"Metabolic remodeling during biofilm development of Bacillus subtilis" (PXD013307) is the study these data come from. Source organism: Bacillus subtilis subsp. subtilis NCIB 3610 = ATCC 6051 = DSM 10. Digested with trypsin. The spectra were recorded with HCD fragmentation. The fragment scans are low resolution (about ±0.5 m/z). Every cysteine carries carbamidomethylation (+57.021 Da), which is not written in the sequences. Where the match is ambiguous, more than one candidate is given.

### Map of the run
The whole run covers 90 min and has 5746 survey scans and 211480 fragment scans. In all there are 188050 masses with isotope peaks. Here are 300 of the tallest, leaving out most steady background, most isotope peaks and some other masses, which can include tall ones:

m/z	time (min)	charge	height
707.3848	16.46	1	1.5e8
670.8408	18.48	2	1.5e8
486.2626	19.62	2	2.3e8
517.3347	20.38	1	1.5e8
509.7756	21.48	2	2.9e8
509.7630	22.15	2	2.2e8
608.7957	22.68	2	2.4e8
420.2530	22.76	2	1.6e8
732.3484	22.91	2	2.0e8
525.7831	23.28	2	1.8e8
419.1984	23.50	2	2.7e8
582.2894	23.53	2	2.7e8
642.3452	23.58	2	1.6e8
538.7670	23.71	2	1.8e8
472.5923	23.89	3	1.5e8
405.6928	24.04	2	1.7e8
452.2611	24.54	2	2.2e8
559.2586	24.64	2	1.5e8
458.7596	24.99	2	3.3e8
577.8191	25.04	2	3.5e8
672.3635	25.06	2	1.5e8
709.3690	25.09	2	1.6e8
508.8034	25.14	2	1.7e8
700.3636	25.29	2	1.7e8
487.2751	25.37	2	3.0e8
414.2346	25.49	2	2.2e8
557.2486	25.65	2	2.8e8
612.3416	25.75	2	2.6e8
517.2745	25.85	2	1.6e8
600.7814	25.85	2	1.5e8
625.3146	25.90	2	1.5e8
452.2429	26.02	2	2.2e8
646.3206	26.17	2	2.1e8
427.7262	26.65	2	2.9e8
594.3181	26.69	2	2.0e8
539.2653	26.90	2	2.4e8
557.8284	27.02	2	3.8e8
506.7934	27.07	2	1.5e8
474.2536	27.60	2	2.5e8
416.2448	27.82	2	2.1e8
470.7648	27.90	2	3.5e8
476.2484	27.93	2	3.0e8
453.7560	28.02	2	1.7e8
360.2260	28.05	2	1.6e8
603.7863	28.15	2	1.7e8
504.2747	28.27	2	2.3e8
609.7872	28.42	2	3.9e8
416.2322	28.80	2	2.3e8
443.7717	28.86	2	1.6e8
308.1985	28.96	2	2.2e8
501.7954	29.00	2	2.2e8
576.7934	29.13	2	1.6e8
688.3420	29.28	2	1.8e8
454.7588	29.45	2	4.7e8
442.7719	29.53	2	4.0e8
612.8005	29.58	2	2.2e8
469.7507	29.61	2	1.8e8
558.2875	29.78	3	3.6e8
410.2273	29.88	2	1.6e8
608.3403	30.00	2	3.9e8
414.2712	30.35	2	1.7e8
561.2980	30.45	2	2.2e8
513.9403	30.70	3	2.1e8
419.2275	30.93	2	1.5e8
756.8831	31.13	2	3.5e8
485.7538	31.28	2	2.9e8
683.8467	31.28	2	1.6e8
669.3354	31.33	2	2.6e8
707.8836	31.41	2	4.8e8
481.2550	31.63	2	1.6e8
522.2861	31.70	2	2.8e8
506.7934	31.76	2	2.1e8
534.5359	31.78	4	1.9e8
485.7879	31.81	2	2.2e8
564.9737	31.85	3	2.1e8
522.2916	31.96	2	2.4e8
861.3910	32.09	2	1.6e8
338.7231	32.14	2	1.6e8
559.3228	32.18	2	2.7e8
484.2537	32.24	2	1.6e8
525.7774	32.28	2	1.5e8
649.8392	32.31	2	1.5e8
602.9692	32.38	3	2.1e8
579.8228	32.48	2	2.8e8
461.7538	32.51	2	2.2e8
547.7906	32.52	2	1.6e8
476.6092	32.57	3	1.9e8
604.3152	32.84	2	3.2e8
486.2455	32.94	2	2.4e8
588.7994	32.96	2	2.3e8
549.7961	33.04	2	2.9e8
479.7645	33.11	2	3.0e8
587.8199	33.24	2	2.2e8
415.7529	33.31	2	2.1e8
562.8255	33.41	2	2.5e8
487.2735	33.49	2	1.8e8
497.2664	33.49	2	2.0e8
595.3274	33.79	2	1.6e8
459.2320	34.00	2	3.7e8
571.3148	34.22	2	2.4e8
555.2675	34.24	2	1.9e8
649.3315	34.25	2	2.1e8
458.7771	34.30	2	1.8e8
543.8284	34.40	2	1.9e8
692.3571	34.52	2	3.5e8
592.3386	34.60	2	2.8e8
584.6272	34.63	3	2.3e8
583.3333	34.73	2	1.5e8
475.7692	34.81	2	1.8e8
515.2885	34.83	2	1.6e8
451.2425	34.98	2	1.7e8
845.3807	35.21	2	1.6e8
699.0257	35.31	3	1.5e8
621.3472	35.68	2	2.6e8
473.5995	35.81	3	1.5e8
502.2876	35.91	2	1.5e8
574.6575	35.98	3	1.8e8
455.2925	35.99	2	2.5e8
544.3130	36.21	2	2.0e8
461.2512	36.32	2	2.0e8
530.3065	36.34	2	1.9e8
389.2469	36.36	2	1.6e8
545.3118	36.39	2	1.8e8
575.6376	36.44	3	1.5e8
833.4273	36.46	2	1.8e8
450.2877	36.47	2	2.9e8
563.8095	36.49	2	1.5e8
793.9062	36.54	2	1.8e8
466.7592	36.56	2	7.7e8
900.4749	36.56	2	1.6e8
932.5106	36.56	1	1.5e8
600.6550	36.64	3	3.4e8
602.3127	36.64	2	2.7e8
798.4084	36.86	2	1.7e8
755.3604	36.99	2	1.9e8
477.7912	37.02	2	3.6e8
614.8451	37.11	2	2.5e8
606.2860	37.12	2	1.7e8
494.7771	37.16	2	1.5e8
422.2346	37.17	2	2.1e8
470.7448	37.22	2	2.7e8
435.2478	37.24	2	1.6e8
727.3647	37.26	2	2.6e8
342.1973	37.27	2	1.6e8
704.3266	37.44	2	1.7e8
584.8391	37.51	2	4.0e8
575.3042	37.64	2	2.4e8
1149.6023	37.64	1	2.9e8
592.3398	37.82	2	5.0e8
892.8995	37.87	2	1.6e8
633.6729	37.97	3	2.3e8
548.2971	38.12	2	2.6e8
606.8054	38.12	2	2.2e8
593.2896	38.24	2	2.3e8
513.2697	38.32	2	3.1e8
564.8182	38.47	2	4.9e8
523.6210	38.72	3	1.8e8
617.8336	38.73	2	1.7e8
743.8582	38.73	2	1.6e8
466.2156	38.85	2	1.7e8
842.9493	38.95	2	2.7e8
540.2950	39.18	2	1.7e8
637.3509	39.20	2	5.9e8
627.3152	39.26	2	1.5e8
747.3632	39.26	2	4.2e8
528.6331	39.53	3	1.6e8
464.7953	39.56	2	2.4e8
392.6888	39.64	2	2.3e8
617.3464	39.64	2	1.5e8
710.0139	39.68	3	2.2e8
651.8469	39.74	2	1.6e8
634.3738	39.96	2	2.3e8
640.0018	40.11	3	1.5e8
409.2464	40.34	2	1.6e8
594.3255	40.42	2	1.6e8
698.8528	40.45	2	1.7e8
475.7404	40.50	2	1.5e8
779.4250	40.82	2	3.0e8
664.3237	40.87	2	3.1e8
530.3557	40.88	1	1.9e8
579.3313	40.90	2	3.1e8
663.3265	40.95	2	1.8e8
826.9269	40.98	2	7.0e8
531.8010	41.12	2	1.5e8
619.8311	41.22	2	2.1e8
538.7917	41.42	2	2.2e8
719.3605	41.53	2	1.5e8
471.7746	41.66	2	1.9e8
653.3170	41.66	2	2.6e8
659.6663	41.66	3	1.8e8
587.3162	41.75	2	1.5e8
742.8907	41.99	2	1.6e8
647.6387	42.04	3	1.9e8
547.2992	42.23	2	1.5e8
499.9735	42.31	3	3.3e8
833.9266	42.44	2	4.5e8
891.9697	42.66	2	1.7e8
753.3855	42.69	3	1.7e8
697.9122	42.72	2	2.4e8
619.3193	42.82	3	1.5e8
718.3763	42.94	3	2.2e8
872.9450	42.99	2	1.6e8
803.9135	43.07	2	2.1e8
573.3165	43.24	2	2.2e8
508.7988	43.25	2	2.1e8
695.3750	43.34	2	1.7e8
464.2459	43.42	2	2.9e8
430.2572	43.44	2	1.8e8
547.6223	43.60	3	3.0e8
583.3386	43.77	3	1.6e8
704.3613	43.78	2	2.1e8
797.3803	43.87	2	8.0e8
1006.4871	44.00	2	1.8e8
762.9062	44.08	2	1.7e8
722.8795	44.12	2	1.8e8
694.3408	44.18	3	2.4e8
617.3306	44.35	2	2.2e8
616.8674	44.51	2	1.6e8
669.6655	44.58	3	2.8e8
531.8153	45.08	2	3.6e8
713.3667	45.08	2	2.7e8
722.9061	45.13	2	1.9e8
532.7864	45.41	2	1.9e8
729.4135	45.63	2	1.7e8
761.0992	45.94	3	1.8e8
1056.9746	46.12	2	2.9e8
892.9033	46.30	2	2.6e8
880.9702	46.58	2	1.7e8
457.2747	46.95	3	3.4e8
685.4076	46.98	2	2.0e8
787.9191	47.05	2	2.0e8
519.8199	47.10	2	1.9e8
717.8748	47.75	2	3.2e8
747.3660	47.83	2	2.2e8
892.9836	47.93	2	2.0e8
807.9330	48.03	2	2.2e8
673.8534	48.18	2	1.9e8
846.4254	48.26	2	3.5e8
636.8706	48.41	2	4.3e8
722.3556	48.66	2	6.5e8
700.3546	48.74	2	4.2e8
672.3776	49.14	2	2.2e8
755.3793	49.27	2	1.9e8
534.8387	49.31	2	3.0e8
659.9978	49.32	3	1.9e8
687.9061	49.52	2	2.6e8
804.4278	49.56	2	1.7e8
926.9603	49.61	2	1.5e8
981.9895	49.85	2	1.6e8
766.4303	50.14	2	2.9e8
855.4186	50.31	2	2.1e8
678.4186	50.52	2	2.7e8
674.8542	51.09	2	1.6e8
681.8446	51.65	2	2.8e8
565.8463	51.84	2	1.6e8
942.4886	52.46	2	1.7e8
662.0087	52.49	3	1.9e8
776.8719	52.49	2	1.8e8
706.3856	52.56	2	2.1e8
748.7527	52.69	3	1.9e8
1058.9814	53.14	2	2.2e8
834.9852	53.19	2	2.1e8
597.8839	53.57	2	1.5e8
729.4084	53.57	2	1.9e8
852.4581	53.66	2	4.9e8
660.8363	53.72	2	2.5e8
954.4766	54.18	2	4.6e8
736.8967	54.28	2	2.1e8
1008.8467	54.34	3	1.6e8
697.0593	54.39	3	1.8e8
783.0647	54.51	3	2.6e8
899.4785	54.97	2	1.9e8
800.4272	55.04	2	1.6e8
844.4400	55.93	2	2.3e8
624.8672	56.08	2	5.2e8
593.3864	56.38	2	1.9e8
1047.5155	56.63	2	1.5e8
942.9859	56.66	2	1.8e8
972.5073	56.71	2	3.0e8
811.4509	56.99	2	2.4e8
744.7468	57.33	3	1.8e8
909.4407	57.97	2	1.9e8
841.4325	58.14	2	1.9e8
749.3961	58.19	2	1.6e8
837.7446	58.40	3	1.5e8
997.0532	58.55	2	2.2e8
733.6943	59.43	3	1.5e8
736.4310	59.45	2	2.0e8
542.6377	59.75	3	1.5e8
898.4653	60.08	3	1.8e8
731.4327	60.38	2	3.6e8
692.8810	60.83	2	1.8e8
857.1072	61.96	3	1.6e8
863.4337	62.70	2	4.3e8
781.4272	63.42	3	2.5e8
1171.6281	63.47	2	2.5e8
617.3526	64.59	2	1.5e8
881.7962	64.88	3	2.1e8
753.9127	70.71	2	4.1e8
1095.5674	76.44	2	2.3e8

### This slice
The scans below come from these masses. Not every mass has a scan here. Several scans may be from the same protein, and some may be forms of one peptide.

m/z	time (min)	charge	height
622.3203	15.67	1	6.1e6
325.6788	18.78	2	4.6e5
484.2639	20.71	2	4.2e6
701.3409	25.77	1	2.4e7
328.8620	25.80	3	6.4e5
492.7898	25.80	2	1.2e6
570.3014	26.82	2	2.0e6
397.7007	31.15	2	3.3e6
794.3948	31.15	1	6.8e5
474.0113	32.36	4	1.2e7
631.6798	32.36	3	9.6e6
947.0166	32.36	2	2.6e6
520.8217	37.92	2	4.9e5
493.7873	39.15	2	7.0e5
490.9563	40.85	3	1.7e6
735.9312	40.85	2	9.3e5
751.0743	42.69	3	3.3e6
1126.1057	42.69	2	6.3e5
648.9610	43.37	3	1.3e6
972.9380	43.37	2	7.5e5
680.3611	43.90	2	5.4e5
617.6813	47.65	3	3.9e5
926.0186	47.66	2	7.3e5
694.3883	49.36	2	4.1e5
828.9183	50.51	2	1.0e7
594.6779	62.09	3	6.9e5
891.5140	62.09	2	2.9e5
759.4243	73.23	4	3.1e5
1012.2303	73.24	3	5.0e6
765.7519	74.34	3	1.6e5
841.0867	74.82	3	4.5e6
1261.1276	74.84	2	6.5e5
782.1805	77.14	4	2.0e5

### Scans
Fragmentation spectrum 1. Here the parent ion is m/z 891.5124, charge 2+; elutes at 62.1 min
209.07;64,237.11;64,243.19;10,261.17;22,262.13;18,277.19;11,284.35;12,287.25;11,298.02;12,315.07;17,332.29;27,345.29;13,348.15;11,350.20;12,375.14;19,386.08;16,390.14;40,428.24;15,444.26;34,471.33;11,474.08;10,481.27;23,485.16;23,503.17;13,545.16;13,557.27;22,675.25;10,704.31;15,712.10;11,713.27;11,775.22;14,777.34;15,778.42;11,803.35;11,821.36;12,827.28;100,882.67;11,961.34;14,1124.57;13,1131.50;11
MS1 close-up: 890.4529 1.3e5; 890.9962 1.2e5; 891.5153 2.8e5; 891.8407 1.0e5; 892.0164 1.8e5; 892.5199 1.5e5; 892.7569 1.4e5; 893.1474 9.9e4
Proposed peptides:
* HVLNEALLAYLAVLDK (very strong)
Protein: HTH-type transcriptional regulator NsrR (nsrR, O07573)
Peak annotations: 209.07: a2, 237.11: b2, 350.20: b3, 375.14: y3, 474.08: y4, 481.27: b9^2, 503.17: y9^2, 545.16: y5, 704.31: b13^2, 777.34: b7, 803.35: y7-H2O, 821.36: y7, 882.67: p-H2O^2, 961.34: b9, 1124.57: b10

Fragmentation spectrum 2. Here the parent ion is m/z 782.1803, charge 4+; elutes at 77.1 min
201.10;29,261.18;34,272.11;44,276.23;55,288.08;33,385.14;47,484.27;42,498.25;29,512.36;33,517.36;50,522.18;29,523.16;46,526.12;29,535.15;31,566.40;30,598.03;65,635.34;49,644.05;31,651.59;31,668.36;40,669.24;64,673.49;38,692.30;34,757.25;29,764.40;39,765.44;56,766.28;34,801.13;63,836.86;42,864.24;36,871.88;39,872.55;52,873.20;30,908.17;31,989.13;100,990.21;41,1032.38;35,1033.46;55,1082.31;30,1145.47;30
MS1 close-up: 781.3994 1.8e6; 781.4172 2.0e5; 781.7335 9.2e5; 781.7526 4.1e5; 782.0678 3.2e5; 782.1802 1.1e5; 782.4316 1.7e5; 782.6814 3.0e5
Proposed peptides:
* FQTGTPAFISVYAAAAALSLLNHIGVSHIR (very strong)
Protein: Uncharacterized aminotransferase YcbU (ycbU, P42253)
Peak annotations: 276.23: b2, 288.08: y2, 512.36: y4, 526.12: b10^2, 535.15: b5, 668.36: y6, 673.49: y12^2, 765.44: y14^2, 801.13: y15^2, 836.86: y16^2, 871.88: y17^2, 989.13: y19^2, 1032.38: y9, 1082.31: y21^2, 1145.47: y10

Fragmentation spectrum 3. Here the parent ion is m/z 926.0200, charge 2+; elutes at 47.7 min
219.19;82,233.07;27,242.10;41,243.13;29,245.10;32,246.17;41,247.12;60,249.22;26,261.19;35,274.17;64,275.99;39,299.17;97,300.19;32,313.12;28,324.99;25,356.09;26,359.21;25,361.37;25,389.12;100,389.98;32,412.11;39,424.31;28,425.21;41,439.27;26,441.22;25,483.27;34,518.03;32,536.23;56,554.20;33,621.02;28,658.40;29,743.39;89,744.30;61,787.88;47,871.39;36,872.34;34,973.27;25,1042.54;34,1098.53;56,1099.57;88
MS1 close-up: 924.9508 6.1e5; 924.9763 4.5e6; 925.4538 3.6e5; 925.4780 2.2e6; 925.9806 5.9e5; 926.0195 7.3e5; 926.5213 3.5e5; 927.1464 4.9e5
Proposed peptides:
* GLQLAAAQGGIQPGMVAIR (strong)
Protein: Uncharacterized aminotransferase YcbU (ycbU, P42253)
Peak annotations: 299.17: b3, 359.21: y3, 412.11: b4, 441.22: y4-NH3, 483.27: b5, 536.23: b6-H2O, 554.20: b6, 743.39: y7, 871.39: y8, 1098.53: y11

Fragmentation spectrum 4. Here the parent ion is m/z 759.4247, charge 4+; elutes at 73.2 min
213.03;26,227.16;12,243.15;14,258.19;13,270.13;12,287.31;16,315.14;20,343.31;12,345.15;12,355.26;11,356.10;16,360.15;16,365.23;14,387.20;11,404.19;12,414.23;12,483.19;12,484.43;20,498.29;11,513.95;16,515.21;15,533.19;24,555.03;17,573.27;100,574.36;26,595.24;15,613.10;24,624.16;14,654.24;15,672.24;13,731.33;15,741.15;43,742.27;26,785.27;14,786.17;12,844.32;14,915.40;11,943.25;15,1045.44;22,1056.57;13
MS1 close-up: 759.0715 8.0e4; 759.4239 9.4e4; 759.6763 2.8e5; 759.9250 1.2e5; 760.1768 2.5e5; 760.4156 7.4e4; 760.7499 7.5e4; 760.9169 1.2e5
Proposed peptides:
* ATTVENLDVIPATIQLAGAEIELVPTISR (strong)
Protein: Sporulation initiation inhibitor protein Soj (soj, P37522)
Peak annotations: 287.31: y5^2, 573.27: y5, 574.36: y5+i, 654.24: y6-H2O, 672.24: y6, 785.27: y7, 844.32: b8, 915.40: a9, 943.25: b9, 1056.57: b10

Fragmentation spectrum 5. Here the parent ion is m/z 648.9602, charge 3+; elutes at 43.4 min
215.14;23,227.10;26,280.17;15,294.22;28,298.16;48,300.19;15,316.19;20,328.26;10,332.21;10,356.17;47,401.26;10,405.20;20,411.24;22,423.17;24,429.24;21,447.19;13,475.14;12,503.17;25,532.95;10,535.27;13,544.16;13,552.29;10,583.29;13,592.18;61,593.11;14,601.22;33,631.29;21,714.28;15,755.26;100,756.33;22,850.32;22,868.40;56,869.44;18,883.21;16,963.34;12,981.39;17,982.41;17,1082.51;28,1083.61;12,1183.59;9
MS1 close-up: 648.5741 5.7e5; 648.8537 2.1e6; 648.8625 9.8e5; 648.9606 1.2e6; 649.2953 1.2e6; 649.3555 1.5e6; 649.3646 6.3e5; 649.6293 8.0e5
Proposed peptides:
* KTEDDFNIVECFDANK (strong)
Protein: HTH-type transcriptional regulator NsrR (nsrR, O07573)
Peak annotations: 332.21: y3, 429.24: y4-H2O, 447.19: y4, 850.32: b7, 883.21: y7, 963.34: b8, 982.41: y8

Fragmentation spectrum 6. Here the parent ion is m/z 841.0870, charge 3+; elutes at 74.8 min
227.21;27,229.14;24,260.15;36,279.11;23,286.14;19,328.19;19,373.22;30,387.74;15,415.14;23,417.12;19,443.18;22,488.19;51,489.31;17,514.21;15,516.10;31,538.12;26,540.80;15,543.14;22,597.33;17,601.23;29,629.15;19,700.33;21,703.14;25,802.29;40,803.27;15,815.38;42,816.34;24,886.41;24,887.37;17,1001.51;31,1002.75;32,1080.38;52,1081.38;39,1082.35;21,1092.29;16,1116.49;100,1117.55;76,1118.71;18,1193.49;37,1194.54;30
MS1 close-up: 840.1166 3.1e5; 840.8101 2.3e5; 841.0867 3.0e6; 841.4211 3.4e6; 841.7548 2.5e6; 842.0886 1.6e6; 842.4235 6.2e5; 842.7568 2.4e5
Proposed peptides:
* ADVEQCVYDILVDDADVIDIIK (very strong)
Protein: Sporulation initiation inhibitor protein Soj (soj, P37522)
Peak annotations: 260.15: y2, 286.14: b3, 373.22: y3, 415.14: b4, 488.19: y4, 489.31: y4+i, 540.80: b9^2, 543.14: b5, 597.33: b10^2, 601.23: y5, 700.33: y6, 703.14: b6 or b12^2, 802.29: b7, 803.27: b7+i, 815.38: y7, 816.34: y7+i, 886.41: y8, 1001.51: y9, 1080.38: b9, 1081.38: b9+i, 1116.49: y10, 1117.55: y10+i, 1193.49: b10, 1194.54: b10+i

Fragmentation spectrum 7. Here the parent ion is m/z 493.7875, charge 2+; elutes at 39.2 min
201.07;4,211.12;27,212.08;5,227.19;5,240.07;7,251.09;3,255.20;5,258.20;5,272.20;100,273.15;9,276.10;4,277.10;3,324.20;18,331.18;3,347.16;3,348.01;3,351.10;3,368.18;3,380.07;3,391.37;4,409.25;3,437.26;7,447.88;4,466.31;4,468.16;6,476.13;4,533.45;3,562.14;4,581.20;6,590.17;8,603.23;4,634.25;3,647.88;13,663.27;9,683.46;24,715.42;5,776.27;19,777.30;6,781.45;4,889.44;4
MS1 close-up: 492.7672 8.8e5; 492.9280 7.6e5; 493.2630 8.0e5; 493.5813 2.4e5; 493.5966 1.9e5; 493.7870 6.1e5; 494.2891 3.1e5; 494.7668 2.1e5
Proposed peptides:
* PIILYDPR (very strong)
Protein: Sporulation initiation inhibitor protein Soj (soj, P37522)
Peak annotations: 211.12: b2, 255.20: y2-NH3, 272.20: y2, 324.20: b3, 409.25: a4, 437.26: b4, 663.27: y5, 715.42: b6, 776.27: y6, 777.30: y6+i, 889.44: y7

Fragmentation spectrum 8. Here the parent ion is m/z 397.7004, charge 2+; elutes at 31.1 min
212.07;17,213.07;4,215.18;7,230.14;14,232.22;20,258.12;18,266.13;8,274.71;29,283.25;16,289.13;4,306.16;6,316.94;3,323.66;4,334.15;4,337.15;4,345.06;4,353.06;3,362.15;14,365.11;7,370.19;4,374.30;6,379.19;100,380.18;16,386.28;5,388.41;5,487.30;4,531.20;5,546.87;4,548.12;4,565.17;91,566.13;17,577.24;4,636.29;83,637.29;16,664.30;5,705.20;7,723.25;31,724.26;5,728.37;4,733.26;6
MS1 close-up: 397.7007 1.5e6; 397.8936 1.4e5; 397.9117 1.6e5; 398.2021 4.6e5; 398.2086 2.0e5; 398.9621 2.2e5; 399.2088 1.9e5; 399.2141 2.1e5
Proposed peptides:
* ASAWFGR (very strong)
Protein: Uncharacterized aminotransferase YcbU (ycbU, P42253)
Peak annotations: 212.07: b3-H2O, 215.18: y2-NH3, 230.14: b3, 232.22: y2, 283.25: y4^2, 362.15: y3-NH3 or y6^2, 379.19: y3, 380.18: y3+i, 565.17: y4, 566.13: y4+i, 636.29: y5, 637.29: y5+i, 723.25: y6, 724.26: y6+i

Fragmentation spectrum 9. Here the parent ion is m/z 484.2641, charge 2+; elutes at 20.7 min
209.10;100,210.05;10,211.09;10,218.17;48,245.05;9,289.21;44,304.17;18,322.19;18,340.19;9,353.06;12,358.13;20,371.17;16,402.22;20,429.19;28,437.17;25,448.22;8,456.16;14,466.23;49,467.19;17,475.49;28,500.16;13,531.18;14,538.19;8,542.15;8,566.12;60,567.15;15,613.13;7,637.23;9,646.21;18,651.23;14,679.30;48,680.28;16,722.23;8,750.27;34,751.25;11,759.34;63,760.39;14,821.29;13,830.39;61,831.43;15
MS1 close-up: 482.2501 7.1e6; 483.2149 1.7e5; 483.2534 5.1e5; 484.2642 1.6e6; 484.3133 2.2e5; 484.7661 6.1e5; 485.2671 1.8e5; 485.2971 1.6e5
Proposed peptides:
* HAIDEIAAK (very strong)
Protein: Uncharacterized aminotransferase YcbU (ycbU, P42253)
Peak annotations: 209.10: b2, 218.17: y2, 289.21: y3, 304.17: b3-H2O, 322.19: b3, 402.22: y4, 437.17: b4, 475.49: p-H2O^2, 531.18: y5, 566.12: b5, 567.15: b5+i, 646.21: y6, 679.30: b6, 680.28: b6+i, 750.27: b7, 751.25: b7+i, 759.34: y7, 760.39: y7+i, 821.29: b8, 830.39: y8, 831.43: y8+i

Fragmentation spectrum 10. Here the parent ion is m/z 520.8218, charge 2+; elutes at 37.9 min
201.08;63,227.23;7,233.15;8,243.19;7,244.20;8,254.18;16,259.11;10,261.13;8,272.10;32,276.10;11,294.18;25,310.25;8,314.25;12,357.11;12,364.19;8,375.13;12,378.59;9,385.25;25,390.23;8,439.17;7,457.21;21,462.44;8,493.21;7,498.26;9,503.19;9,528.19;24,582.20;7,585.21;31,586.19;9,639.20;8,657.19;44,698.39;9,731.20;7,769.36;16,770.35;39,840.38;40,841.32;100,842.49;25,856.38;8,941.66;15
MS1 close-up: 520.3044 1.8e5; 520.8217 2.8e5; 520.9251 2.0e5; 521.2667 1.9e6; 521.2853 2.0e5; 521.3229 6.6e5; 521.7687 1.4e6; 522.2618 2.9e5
Proposed peptides:
* VTAALPIVEK (very strong)
Protein: Uncharacterized HTH-type transcriptional regulator YdcH (ydcH, P96625)
Peak annotations: 201.08: b2, 244.20: a3, 254.18: b3-H2O, 259.11: y2-NH3, 272.10: b3, 276.10: y2, 357.11: y3-H2O, 375.13: y3, 385.25: y7^2, 439.17: b5-NH3, 585.21: y5, 586.19: y5+i, 698.39: y6, 769.36: y7, 840.38: y8

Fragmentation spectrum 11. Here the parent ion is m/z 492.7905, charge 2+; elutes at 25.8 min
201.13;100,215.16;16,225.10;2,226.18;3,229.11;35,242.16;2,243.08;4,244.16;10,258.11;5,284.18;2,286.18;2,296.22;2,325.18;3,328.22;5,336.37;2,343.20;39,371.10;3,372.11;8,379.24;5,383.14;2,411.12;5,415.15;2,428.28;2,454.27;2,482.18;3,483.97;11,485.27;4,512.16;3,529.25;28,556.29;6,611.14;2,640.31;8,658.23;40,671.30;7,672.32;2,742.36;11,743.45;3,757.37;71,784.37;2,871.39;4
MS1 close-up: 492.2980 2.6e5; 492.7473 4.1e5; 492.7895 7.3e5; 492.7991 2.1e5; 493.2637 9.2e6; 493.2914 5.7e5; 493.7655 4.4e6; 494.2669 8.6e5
Proposed peptides:
* ELADALKPK (very strong)
Protein: Uncharacterized aminotransferase YcbU (ycbU, P42253)
Peak annotations: 215.16: a2, 225.10: b2-H2O, 243.08: b2, 244.16: y2, 286.18: a3, 296.22: b3-H2O, 372.11: y3, 411.12: b4-H2O, 428.28: y8^2, 482.18: b5-H2O, 483.97: p-H2O^2, 485.27: y4, 556.29: y5, 671.30: y6, 672.32: y6+i, 742.36: y7, 743.45: y7+i

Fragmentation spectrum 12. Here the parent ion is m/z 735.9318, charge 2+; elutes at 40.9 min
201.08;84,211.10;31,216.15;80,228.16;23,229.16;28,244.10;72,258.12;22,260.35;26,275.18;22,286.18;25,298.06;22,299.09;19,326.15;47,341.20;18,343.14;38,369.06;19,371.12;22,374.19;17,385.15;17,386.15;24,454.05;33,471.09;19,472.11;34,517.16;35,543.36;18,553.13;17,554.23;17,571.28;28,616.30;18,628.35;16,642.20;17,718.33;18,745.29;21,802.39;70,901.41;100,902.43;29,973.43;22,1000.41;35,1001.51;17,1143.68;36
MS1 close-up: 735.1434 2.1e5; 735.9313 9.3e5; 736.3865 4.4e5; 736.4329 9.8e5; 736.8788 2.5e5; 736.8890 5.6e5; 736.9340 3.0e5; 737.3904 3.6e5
Proposed peptides:
* TNLGIQVIEEVKK (strong)
Protein: Sporulation initiation inhibitor protein Soj (soj, P37522)
Peak annotations: 216.15: b2, 258.12: y2-NH3, 275.18: y2, 369.06: b4-NH3, 374.19: y3, 386.15: b4, 543.36: y9^2, 628.35: y11^2, 745.29: y6

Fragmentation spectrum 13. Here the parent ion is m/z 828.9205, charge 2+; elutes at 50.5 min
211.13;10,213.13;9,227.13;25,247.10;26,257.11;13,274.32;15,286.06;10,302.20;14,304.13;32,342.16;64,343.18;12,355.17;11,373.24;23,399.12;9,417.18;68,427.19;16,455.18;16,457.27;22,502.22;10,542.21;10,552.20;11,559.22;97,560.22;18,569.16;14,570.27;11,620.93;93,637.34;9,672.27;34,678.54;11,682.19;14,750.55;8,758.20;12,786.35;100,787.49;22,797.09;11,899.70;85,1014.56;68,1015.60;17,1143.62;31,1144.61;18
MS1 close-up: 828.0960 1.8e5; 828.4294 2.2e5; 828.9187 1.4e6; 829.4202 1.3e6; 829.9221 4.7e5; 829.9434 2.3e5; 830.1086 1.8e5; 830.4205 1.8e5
Proposed peptides:
* LGMDPEDINIGEVVR (very strong)
Protein: HTH-type transcriptional regulator NsrR (nsrR, O07573)
Peak annotations: 257.11: y2-NH3, 274.32: y2, 302.20: b3, 355.17: y3-H2O, 373.24: y3, 399.12: b4-H2O, 417.18: b4, 502.22: y4, 542.21: y5-NH3, 559.22: y5, 560.22: y5+i, 620.93: y11^2, 672.27: y6, 678.54: y12^2, 758.20: b7, 786.35: y7, 787.49: y7+i, 899.70: y8, 1014.56: y9, 1015.60: y9+i, 1143.62: y10, 1144.61: y10+i

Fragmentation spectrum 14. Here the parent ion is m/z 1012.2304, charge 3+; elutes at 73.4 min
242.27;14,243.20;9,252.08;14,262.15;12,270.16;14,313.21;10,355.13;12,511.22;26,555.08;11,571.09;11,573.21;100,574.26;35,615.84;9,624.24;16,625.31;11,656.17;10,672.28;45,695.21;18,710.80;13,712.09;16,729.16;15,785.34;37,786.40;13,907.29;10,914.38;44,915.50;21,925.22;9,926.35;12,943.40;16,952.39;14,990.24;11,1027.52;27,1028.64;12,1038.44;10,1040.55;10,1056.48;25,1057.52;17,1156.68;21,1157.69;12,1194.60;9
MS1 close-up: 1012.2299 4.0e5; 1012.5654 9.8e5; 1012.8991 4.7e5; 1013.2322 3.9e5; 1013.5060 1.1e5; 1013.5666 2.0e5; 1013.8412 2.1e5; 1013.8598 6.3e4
Same neutral mass as scan 4, in a different charge state and at about the same time. Shared peaks include scan 4's b9, b10, y5, y6 and y7.
Proposed peptides:
* ATTVENLDVIPATIQLAGAEIELVPTISR (strong)
Protein: Sporulation initiation inhibitor protein Soj (soj, P37522)
Peak annotations: 262.15: y2, 355.13: b4-H2O, 573.21: y5, 574.26: y5+i, 672.28: y6, 710.80: b14-H2O^2, 729.16: b7, 785.34: y7, 786.40: y7+i, 914.38: y8, 915.50: y8+i, 926.35: b9-NH3, 943.40: b9, 990.24: y19^2, 1027.52: y9, 1028.64: y9+i, 1038.44: b10-H2O, 1056.48: b10, 1057.52: b10+i, 1156.68: y10, 1157.69: y10+i

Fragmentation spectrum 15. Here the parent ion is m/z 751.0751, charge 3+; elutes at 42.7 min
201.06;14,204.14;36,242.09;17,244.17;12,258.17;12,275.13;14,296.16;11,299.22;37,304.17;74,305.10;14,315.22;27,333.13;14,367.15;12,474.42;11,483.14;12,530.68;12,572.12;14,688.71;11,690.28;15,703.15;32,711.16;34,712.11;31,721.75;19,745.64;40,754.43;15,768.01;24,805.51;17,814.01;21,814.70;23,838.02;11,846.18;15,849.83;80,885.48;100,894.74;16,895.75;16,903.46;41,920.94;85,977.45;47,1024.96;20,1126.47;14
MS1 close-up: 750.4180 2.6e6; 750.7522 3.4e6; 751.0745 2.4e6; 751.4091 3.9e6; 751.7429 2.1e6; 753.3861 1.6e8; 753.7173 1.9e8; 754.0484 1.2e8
Proposed peptides:
* GLQLAAAQGGIQPGMVAIRDER (strong)
Protein: Uncharacterized aminotransferase YcbU (ycbU, P42253)
Peak annotations: 299.22: b3, 304.17: y2, 483.14: b5, 721.75: y13^2, 814.01: y15^2, 849.83: y16^2, 920.94: y18^2, 977.45: y19^2, 1126.47: y10-NH3

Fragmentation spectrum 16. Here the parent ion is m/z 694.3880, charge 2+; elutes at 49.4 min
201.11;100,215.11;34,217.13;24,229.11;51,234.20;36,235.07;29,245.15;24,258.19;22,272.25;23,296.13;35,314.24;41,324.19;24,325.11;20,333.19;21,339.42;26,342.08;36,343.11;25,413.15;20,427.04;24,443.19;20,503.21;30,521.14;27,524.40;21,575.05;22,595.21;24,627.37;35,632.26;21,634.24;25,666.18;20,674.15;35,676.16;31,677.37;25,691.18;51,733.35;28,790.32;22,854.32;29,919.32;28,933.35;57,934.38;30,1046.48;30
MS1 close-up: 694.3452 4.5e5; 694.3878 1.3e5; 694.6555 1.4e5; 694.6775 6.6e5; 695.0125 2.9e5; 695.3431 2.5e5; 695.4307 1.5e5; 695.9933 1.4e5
Proposed peptides:
* EVLLSLTEIGGEK (very strong)
Protein: Uncharacterized HTH-type transcriptional regulator YdcH (ydcH, P96625)
Peak annotations: 201.11: a2, 229.11: b2, 258.19: y2-H2O, 314.24: a3, 324.19: b3-H2O, 333.19: y3, 342.08: b3, 503.21: y5, 632.26: y6, 733.35: y7, 933.35: y9, 934.38: y9+i, 1046.48: y10

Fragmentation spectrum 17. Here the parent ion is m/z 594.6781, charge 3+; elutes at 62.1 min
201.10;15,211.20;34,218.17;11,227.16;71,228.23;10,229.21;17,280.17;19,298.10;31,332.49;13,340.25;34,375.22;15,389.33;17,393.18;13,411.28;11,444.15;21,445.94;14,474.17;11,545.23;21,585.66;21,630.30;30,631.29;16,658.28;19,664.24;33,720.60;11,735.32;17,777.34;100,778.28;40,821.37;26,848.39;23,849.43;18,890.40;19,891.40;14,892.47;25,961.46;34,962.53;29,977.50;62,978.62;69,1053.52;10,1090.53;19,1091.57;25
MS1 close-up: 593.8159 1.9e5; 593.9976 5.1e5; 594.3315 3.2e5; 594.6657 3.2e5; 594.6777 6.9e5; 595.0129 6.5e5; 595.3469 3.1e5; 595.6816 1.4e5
Same neutral mass as scan 1, in a different charge state and at about the same time. Recurring here: that scan's b7, b9, y3, y4, y5 and y7.
Proposed peptides:
* HVLNEALLAYLAVLDK (very strong)
Protein: HTH-type transcriptional regulator NsrR (nsrR, O07573)
Peak annotations: 332.49: b6^2, 375.22: y3, 389.33: b7^2, 411.28: y7^2, 445.94: b8^2, 474.17: y4, 545.23: y5, 658.28: y6, 664.24: b6, 777.34: b7, 778.28: b7+i, 821.37: y7, 890.40: b8, 892.47: y8, 961.46: b9

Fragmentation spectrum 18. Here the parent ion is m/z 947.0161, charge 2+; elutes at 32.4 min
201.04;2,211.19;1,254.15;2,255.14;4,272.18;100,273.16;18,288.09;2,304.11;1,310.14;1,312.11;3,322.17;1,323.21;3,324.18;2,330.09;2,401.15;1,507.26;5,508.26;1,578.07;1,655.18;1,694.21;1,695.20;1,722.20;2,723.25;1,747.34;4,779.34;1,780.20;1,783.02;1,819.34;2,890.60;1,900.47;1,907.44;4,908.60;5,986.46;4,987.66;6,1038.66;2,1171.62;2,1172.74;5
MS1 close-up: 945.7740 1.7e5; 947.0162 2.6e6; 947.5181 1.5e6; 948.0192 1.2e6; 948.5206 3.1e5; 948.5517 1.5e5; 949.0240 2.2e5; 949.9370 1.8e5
Proposed peptides:
* LSEAPSHGKPIILYDPR (very strong)
Protein: Sporulation initiation inhibitor protein Soj (soj, P37522)
Peak annotations: 255.14: y2-NH3, 272.18: y2, 312.11: b3-H2O, 722.20: b7, 723.25: b7+i, 747.34: y13^2, 779.34: b8, 907.44: b9, 1171.62: y10

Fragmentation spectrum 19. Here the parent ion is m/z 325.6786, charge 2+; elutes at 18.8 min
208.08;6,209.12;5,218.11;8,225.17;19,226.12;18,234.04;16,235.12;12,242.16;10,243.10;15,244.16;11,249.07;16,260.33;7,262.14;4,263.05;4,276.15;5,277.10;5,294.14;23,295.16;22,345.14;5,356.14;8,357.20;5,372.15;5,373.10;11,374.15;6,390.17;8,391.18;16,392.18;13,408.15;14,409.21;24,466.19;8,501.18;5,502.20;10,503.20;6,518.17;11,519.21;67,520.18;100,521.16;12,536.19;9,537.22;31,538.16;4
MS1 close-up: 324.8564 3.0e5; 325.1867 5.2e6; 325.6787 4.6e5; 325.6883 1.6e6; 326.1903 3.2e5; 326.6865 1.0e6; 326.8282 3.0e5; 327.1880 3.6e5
Proposed peptides: no reliable match

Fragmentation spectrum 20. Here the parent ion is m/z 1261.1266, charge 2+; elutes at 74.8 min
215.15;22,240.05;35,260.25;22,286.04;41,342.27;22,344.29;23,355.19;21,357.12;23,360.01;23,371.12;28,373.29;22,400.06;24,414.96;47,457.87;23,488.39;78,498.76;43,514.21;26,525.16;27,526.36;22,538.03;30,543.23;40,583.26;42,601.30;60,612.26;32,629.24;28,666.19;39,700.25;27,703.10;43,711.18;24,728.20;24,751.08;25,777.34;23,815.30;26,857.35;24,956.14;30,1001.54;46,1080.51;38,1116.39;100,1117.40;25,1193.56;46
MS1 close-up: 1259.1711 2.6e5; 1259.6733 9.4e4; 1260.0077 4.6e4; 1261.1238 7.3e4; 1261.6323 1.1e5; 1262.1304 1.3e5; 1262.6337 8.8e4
The same neutral mass as scan 6, at another charge and at about the same time. Shared peaks include that scan's y2, y3, y4, y5, y6, y7, y9 and y10.
Proposed peptides:
* ADVEQCVYDILVDDADVIDIIK (very strong)
Protein: Sporulation initiation inhibitor protein Soj (soj, P37522)
Peak annotations: 260.25: y2, 286.04: b3, 355.19: y3-H2O, 373.29: y3, 414.96: b4, 488.39: y4, 525.16: b5-H2O, 543.23: b5, 601.30: y5, 700.25: y6, 703.10: b6, 815.30: y7, 1001.54: y9, 1080.51: b9, 1116.39: y10, 1117.40: y10+i, 1193.56: b10

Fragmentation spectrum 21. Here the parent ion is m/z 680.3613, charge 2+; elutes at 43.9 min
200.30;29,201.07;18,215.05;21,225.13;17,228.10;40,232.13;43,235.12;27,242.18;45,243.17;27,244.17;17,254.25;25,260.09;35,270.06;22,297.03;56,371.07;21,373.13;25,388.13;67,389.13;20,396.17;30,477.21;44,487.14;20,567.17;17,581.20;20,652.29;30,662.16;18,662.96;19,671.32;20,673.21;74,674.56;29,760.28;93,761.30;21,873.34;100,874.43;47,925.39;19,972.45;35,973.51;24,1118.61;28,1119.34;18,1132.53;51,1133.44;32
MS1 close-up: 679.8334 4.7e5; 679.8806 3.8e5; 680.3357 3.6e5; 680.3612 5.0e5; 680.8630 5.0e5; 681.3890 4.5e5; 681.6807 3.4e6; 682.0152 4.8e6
Proposed peptides:
* NLCVISPVCGLK (very strong)
Protein: HTH-type transcriptional regulator NsrR (nsrR, O07573)
Peak annotations: 228.10: b2, 242.18: y2-H2O, 260.09: y2, 371.07: b3-NH3, 388.13: b3, 389.13: b3+i, 477.21: y4, 487.14: b4, 567.17: y10^2, 671.32: p-H2O^2, 673.21: y6, 760.28: y7, 761.30: y7+i, 873.34: y8, 874.43: y8+i, 972.45: y9, 973.51: y9+i, 1132.53: y10, 1133.44: y10+i

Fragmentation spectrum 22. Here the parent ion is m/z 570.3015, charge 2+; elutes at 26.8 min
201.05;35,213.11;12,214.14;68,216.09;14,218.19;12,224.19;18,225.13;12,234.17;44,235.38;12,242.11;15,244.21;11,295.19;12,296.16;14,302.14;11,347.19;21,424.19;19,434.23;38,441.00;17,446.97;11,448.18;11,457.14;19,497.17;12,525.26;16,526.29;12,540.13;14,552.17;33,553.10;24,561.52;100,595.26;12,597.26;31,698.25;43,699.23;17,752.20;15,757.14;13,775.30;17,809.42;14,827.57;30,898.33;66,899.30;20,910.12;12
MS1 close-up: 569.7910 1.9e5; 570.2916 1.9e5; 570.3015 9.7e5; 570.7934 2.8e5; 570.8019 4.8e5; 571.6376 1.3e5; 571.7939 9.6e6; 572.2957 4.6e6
Proposed peptides:
* QIAETYSISK (very strong)
Protein: HTH-type transcriptional regulator NsrR (nsrR, O07573)
Peak annotations: 214.14: a2, 216.09: y2-H2O, 224.19: b2-H2O, 234.17: y2, 242.11: b2, 295.19: b3-H2O, 296.16: b3-NH3, 347.19: y3, 424.19: b4-H2O, 434.23: y4, 525.26: b5-H2O, 561.52: p-H2O^2, 597.26: y5, 698.25: y6, 699.23: y6+i, 775.30: b7-H2O, 827.57: y7, 898.33: y8, 899.30: y8+i

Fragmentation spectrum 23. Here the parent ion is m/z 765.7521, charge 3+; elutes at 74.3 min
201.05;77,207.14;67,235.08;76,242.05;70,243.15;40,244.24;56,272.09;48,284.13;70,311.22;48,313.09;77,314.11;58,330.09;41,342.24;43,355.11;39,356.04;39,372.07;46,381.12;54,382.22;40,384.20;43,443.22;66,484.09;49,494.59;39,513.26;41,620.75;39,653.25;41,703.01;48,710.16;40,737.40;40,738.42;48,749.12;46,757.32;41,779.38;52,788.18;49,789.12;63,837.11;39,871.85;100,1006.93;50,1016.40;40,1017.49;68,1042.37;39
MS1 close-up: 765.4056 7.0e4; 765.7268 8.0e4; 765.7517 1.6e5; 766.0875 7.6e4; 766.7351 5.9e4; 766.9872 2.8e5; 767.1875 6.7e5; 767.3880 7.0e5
Proposed peptides:
* IGIAAQALGIAEAALEHAVDYAK (weak)
Protein: Acyl-CoA dehydrogenase (mmgC, P45857), if the peptide is right
Peak annotations: 284.13: b3, 355.11: b4, 381.12: y3, 738.42: b8, 779.38: y15^2, 871.85: y17^2, 1006.93: y20^2

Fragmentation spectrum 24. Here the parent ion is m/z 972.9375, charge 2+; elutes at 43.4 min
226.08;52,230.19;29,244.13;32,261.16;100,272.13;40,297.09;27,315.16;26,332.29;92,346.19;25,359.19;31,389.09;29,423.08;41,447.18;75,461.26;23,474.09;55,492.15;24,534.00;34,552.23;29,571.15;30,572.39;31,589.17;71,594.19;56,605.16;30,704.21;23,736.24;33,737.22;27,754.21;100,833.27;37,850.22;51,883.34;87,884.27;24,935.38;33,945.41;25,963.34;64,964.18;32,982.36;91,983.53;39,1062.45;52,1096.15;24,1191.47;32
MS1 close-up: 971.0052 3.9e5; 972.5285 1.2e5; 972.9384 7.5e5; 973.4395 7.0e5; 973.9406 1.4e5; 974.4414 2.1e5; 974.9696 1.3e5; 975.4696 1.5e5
Same neutral mass as scan 5, at another charge and at about the same time. The peaks in common include that scan's b7, b8, y3, y4, y7 and y8.
Proposed peptides:
* KTEDDFNIVECFDANK (very strong)
Protein: HTH-type transcriptional regulator NsrR (nsrR, O07573)
Peak annotations: 230.19: b2, 261.16: y2, 315.16: y3-NH3, 332.29: y3, 359.19: b3, 447.18: y4, 474.09: b4, 492.15: y8^2, 571.15: b5-H2O, 589.17: b5, 594.19: y5, 605.16: y10^2, 736.24: b6, 754.21: y6, 833.27: b7-NH3, 850.22: b7, 883.34: y7, 884.27: y7+i, 945.41: b8-H2O, 963.34: b8, 982.36: y8, 983.53: y8+i, 1062.45: b9, 1191.47: b10

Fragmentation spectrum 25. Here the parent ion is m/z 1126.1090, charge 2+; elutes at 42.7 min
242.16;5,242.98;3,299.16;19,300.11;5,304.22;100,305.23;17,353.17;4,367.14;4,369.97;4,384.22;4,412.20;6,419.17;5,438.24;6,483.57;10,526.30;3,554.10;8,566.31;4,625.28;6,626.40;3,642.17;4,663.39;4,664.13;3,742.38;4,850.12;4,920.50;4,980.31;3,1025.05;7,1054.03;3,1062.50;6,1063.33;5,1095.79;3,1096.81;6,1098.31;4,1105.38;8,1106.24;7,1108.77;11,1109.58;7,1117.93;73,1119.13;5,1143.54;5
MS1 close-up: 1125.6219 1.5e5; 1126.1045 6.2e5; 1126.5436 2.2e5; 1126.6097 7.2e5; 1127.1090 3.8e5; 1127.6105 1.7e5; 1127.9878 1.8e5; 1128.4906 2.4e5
Same neutral mass as scan 15, at another charge and at about the same time. The peaks in common include scan 15's b3, b5, y2 and y18^2.
Proposed peptides:
* GLQLAAAQGGIQPGMVAIRDER (strong)
Protein: Uncharacterized aminotransferase YcbU (ycbU, P42253)
Peak annotations: 299.16: b3, 304.22: y2, 384.22: a4, 412.20: b4, 419.17: y3, 483.57: b5, 526.30: a6, 554.10: b6, 625.28: b7, 626.40: b7+i, 742.38: y6-NH3, 920.50: y18^2, 1108.77: b12, 1109.58: b12+i, 1117.93: p-NH3^2, 1143.54: y10

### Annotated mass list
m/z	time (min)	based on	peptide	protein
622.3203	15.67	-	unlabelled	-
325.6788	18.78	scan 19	unlabelled	-
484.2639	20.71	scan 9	HAIDEIAAK	ycbU
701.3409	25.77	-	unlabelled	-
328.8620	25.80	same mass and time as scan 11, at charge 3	ELADALKPK	ycbU
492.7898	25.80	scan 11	ELADALKPK	ycbU
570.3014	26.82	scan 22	QIAETYSISK	nsrR
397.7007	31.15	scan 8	ASAWFGR	ycbU
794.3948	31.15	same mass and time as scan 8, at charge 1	ASAWFGR	ycbU
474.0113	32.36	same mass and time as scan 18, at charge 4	LSEAPSHGKPIILYDPR	soj
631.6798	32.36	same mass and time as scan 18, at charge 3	LSEAPSHGKPIILYDPR	soj
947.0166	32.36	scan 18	LSEAPSHGKPIILYDPR	soj
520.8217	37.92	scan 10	VTAALPIVEK	ydcH
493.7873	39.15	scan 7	PIILYDPR	soj
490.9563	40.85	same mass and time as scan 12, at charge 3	TNLGIQVIEEVKK	soj
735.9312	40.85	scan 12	TNLGIQVIEEVKK	soj
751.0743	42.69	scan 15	GLQLAAAQGGIQPGMVAIRDER	ycbU
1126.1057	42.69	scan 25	GLQLAAAQGGIQPGMVAIRDER	ycbU
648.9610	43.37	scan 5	KTEDDFNIVECFDANK	nsrR
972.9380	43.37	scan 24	KTEDDFNIVECFDANK	nsrR
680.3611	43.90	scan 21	NLCVISPVCGLK	nsrR
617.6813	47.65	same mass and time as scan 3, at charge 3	GLQLAAAQGGIQPGMVAIR	ycbU
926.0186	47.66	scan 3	GLQLAAAQGGIQPGMVAIR	ycbU
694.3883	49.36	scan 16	EVLLSLTEIGGEK	ydcH
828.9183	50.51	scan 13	LGMDPEDINIGEVVR	nsrR
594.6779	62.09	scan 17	HVLNEALLAYLAVLDK	nsrR
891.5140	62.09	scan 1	HVLNEALLAYLAVLDK	nsrR
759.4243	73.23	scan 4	ATTVENLDVIPATIQLAGAEIELVPTISR	soj
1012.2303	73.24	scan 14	ATTVENLDVIPATIQLAGAEIELVPTISR	soj
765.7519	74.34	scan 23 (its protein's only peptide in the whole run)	IGIAAQALGIAEAALEHAVDYAK (uncertain)	mmgC, if the peptide is right (rests on one peptide)
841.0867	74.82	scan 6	ADVEQCVYDILVDDADVIDIIK	soj
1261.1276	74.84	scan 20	ADVEQCVYDILVDDADVIDIIK	soj
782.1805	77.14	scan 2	FQTGTPAFISVYAAAAALSLLNHIGVSHIR	ycbU

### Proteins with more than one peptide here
- Scans 1, 5, 13, 17, 21, 22 and 24: 5 peptides of HTH-type transcriptional regulator NsrR (nsrR, O07573). These scans cover residues 30-39 and 67-125 of its 146 residues.
- Scans 2, 3, 8, 9, 11, 15 and 25: 6 peptides of Uncharacterized aminotransferase YcbU (ycbU, P42253). These scans cover residues 223-238, 253-282, 300-321 and 358-366 of its 370 residues.
- Scans 4, 6, 7, 12, 14, 18 and 20: 5 peptides of Sporulation initiation inhibitor protein Soj (soj, P37522). These scans cover residues 54-104, 190-202 and 219-235 of its 253 residues.
- Scans 10 and 16: 2 peptides of Uncharacterized HTH-type transcriptional regulator YdcH (ydcH, P96625). These scans cover residues 99-121 of its 147 residues.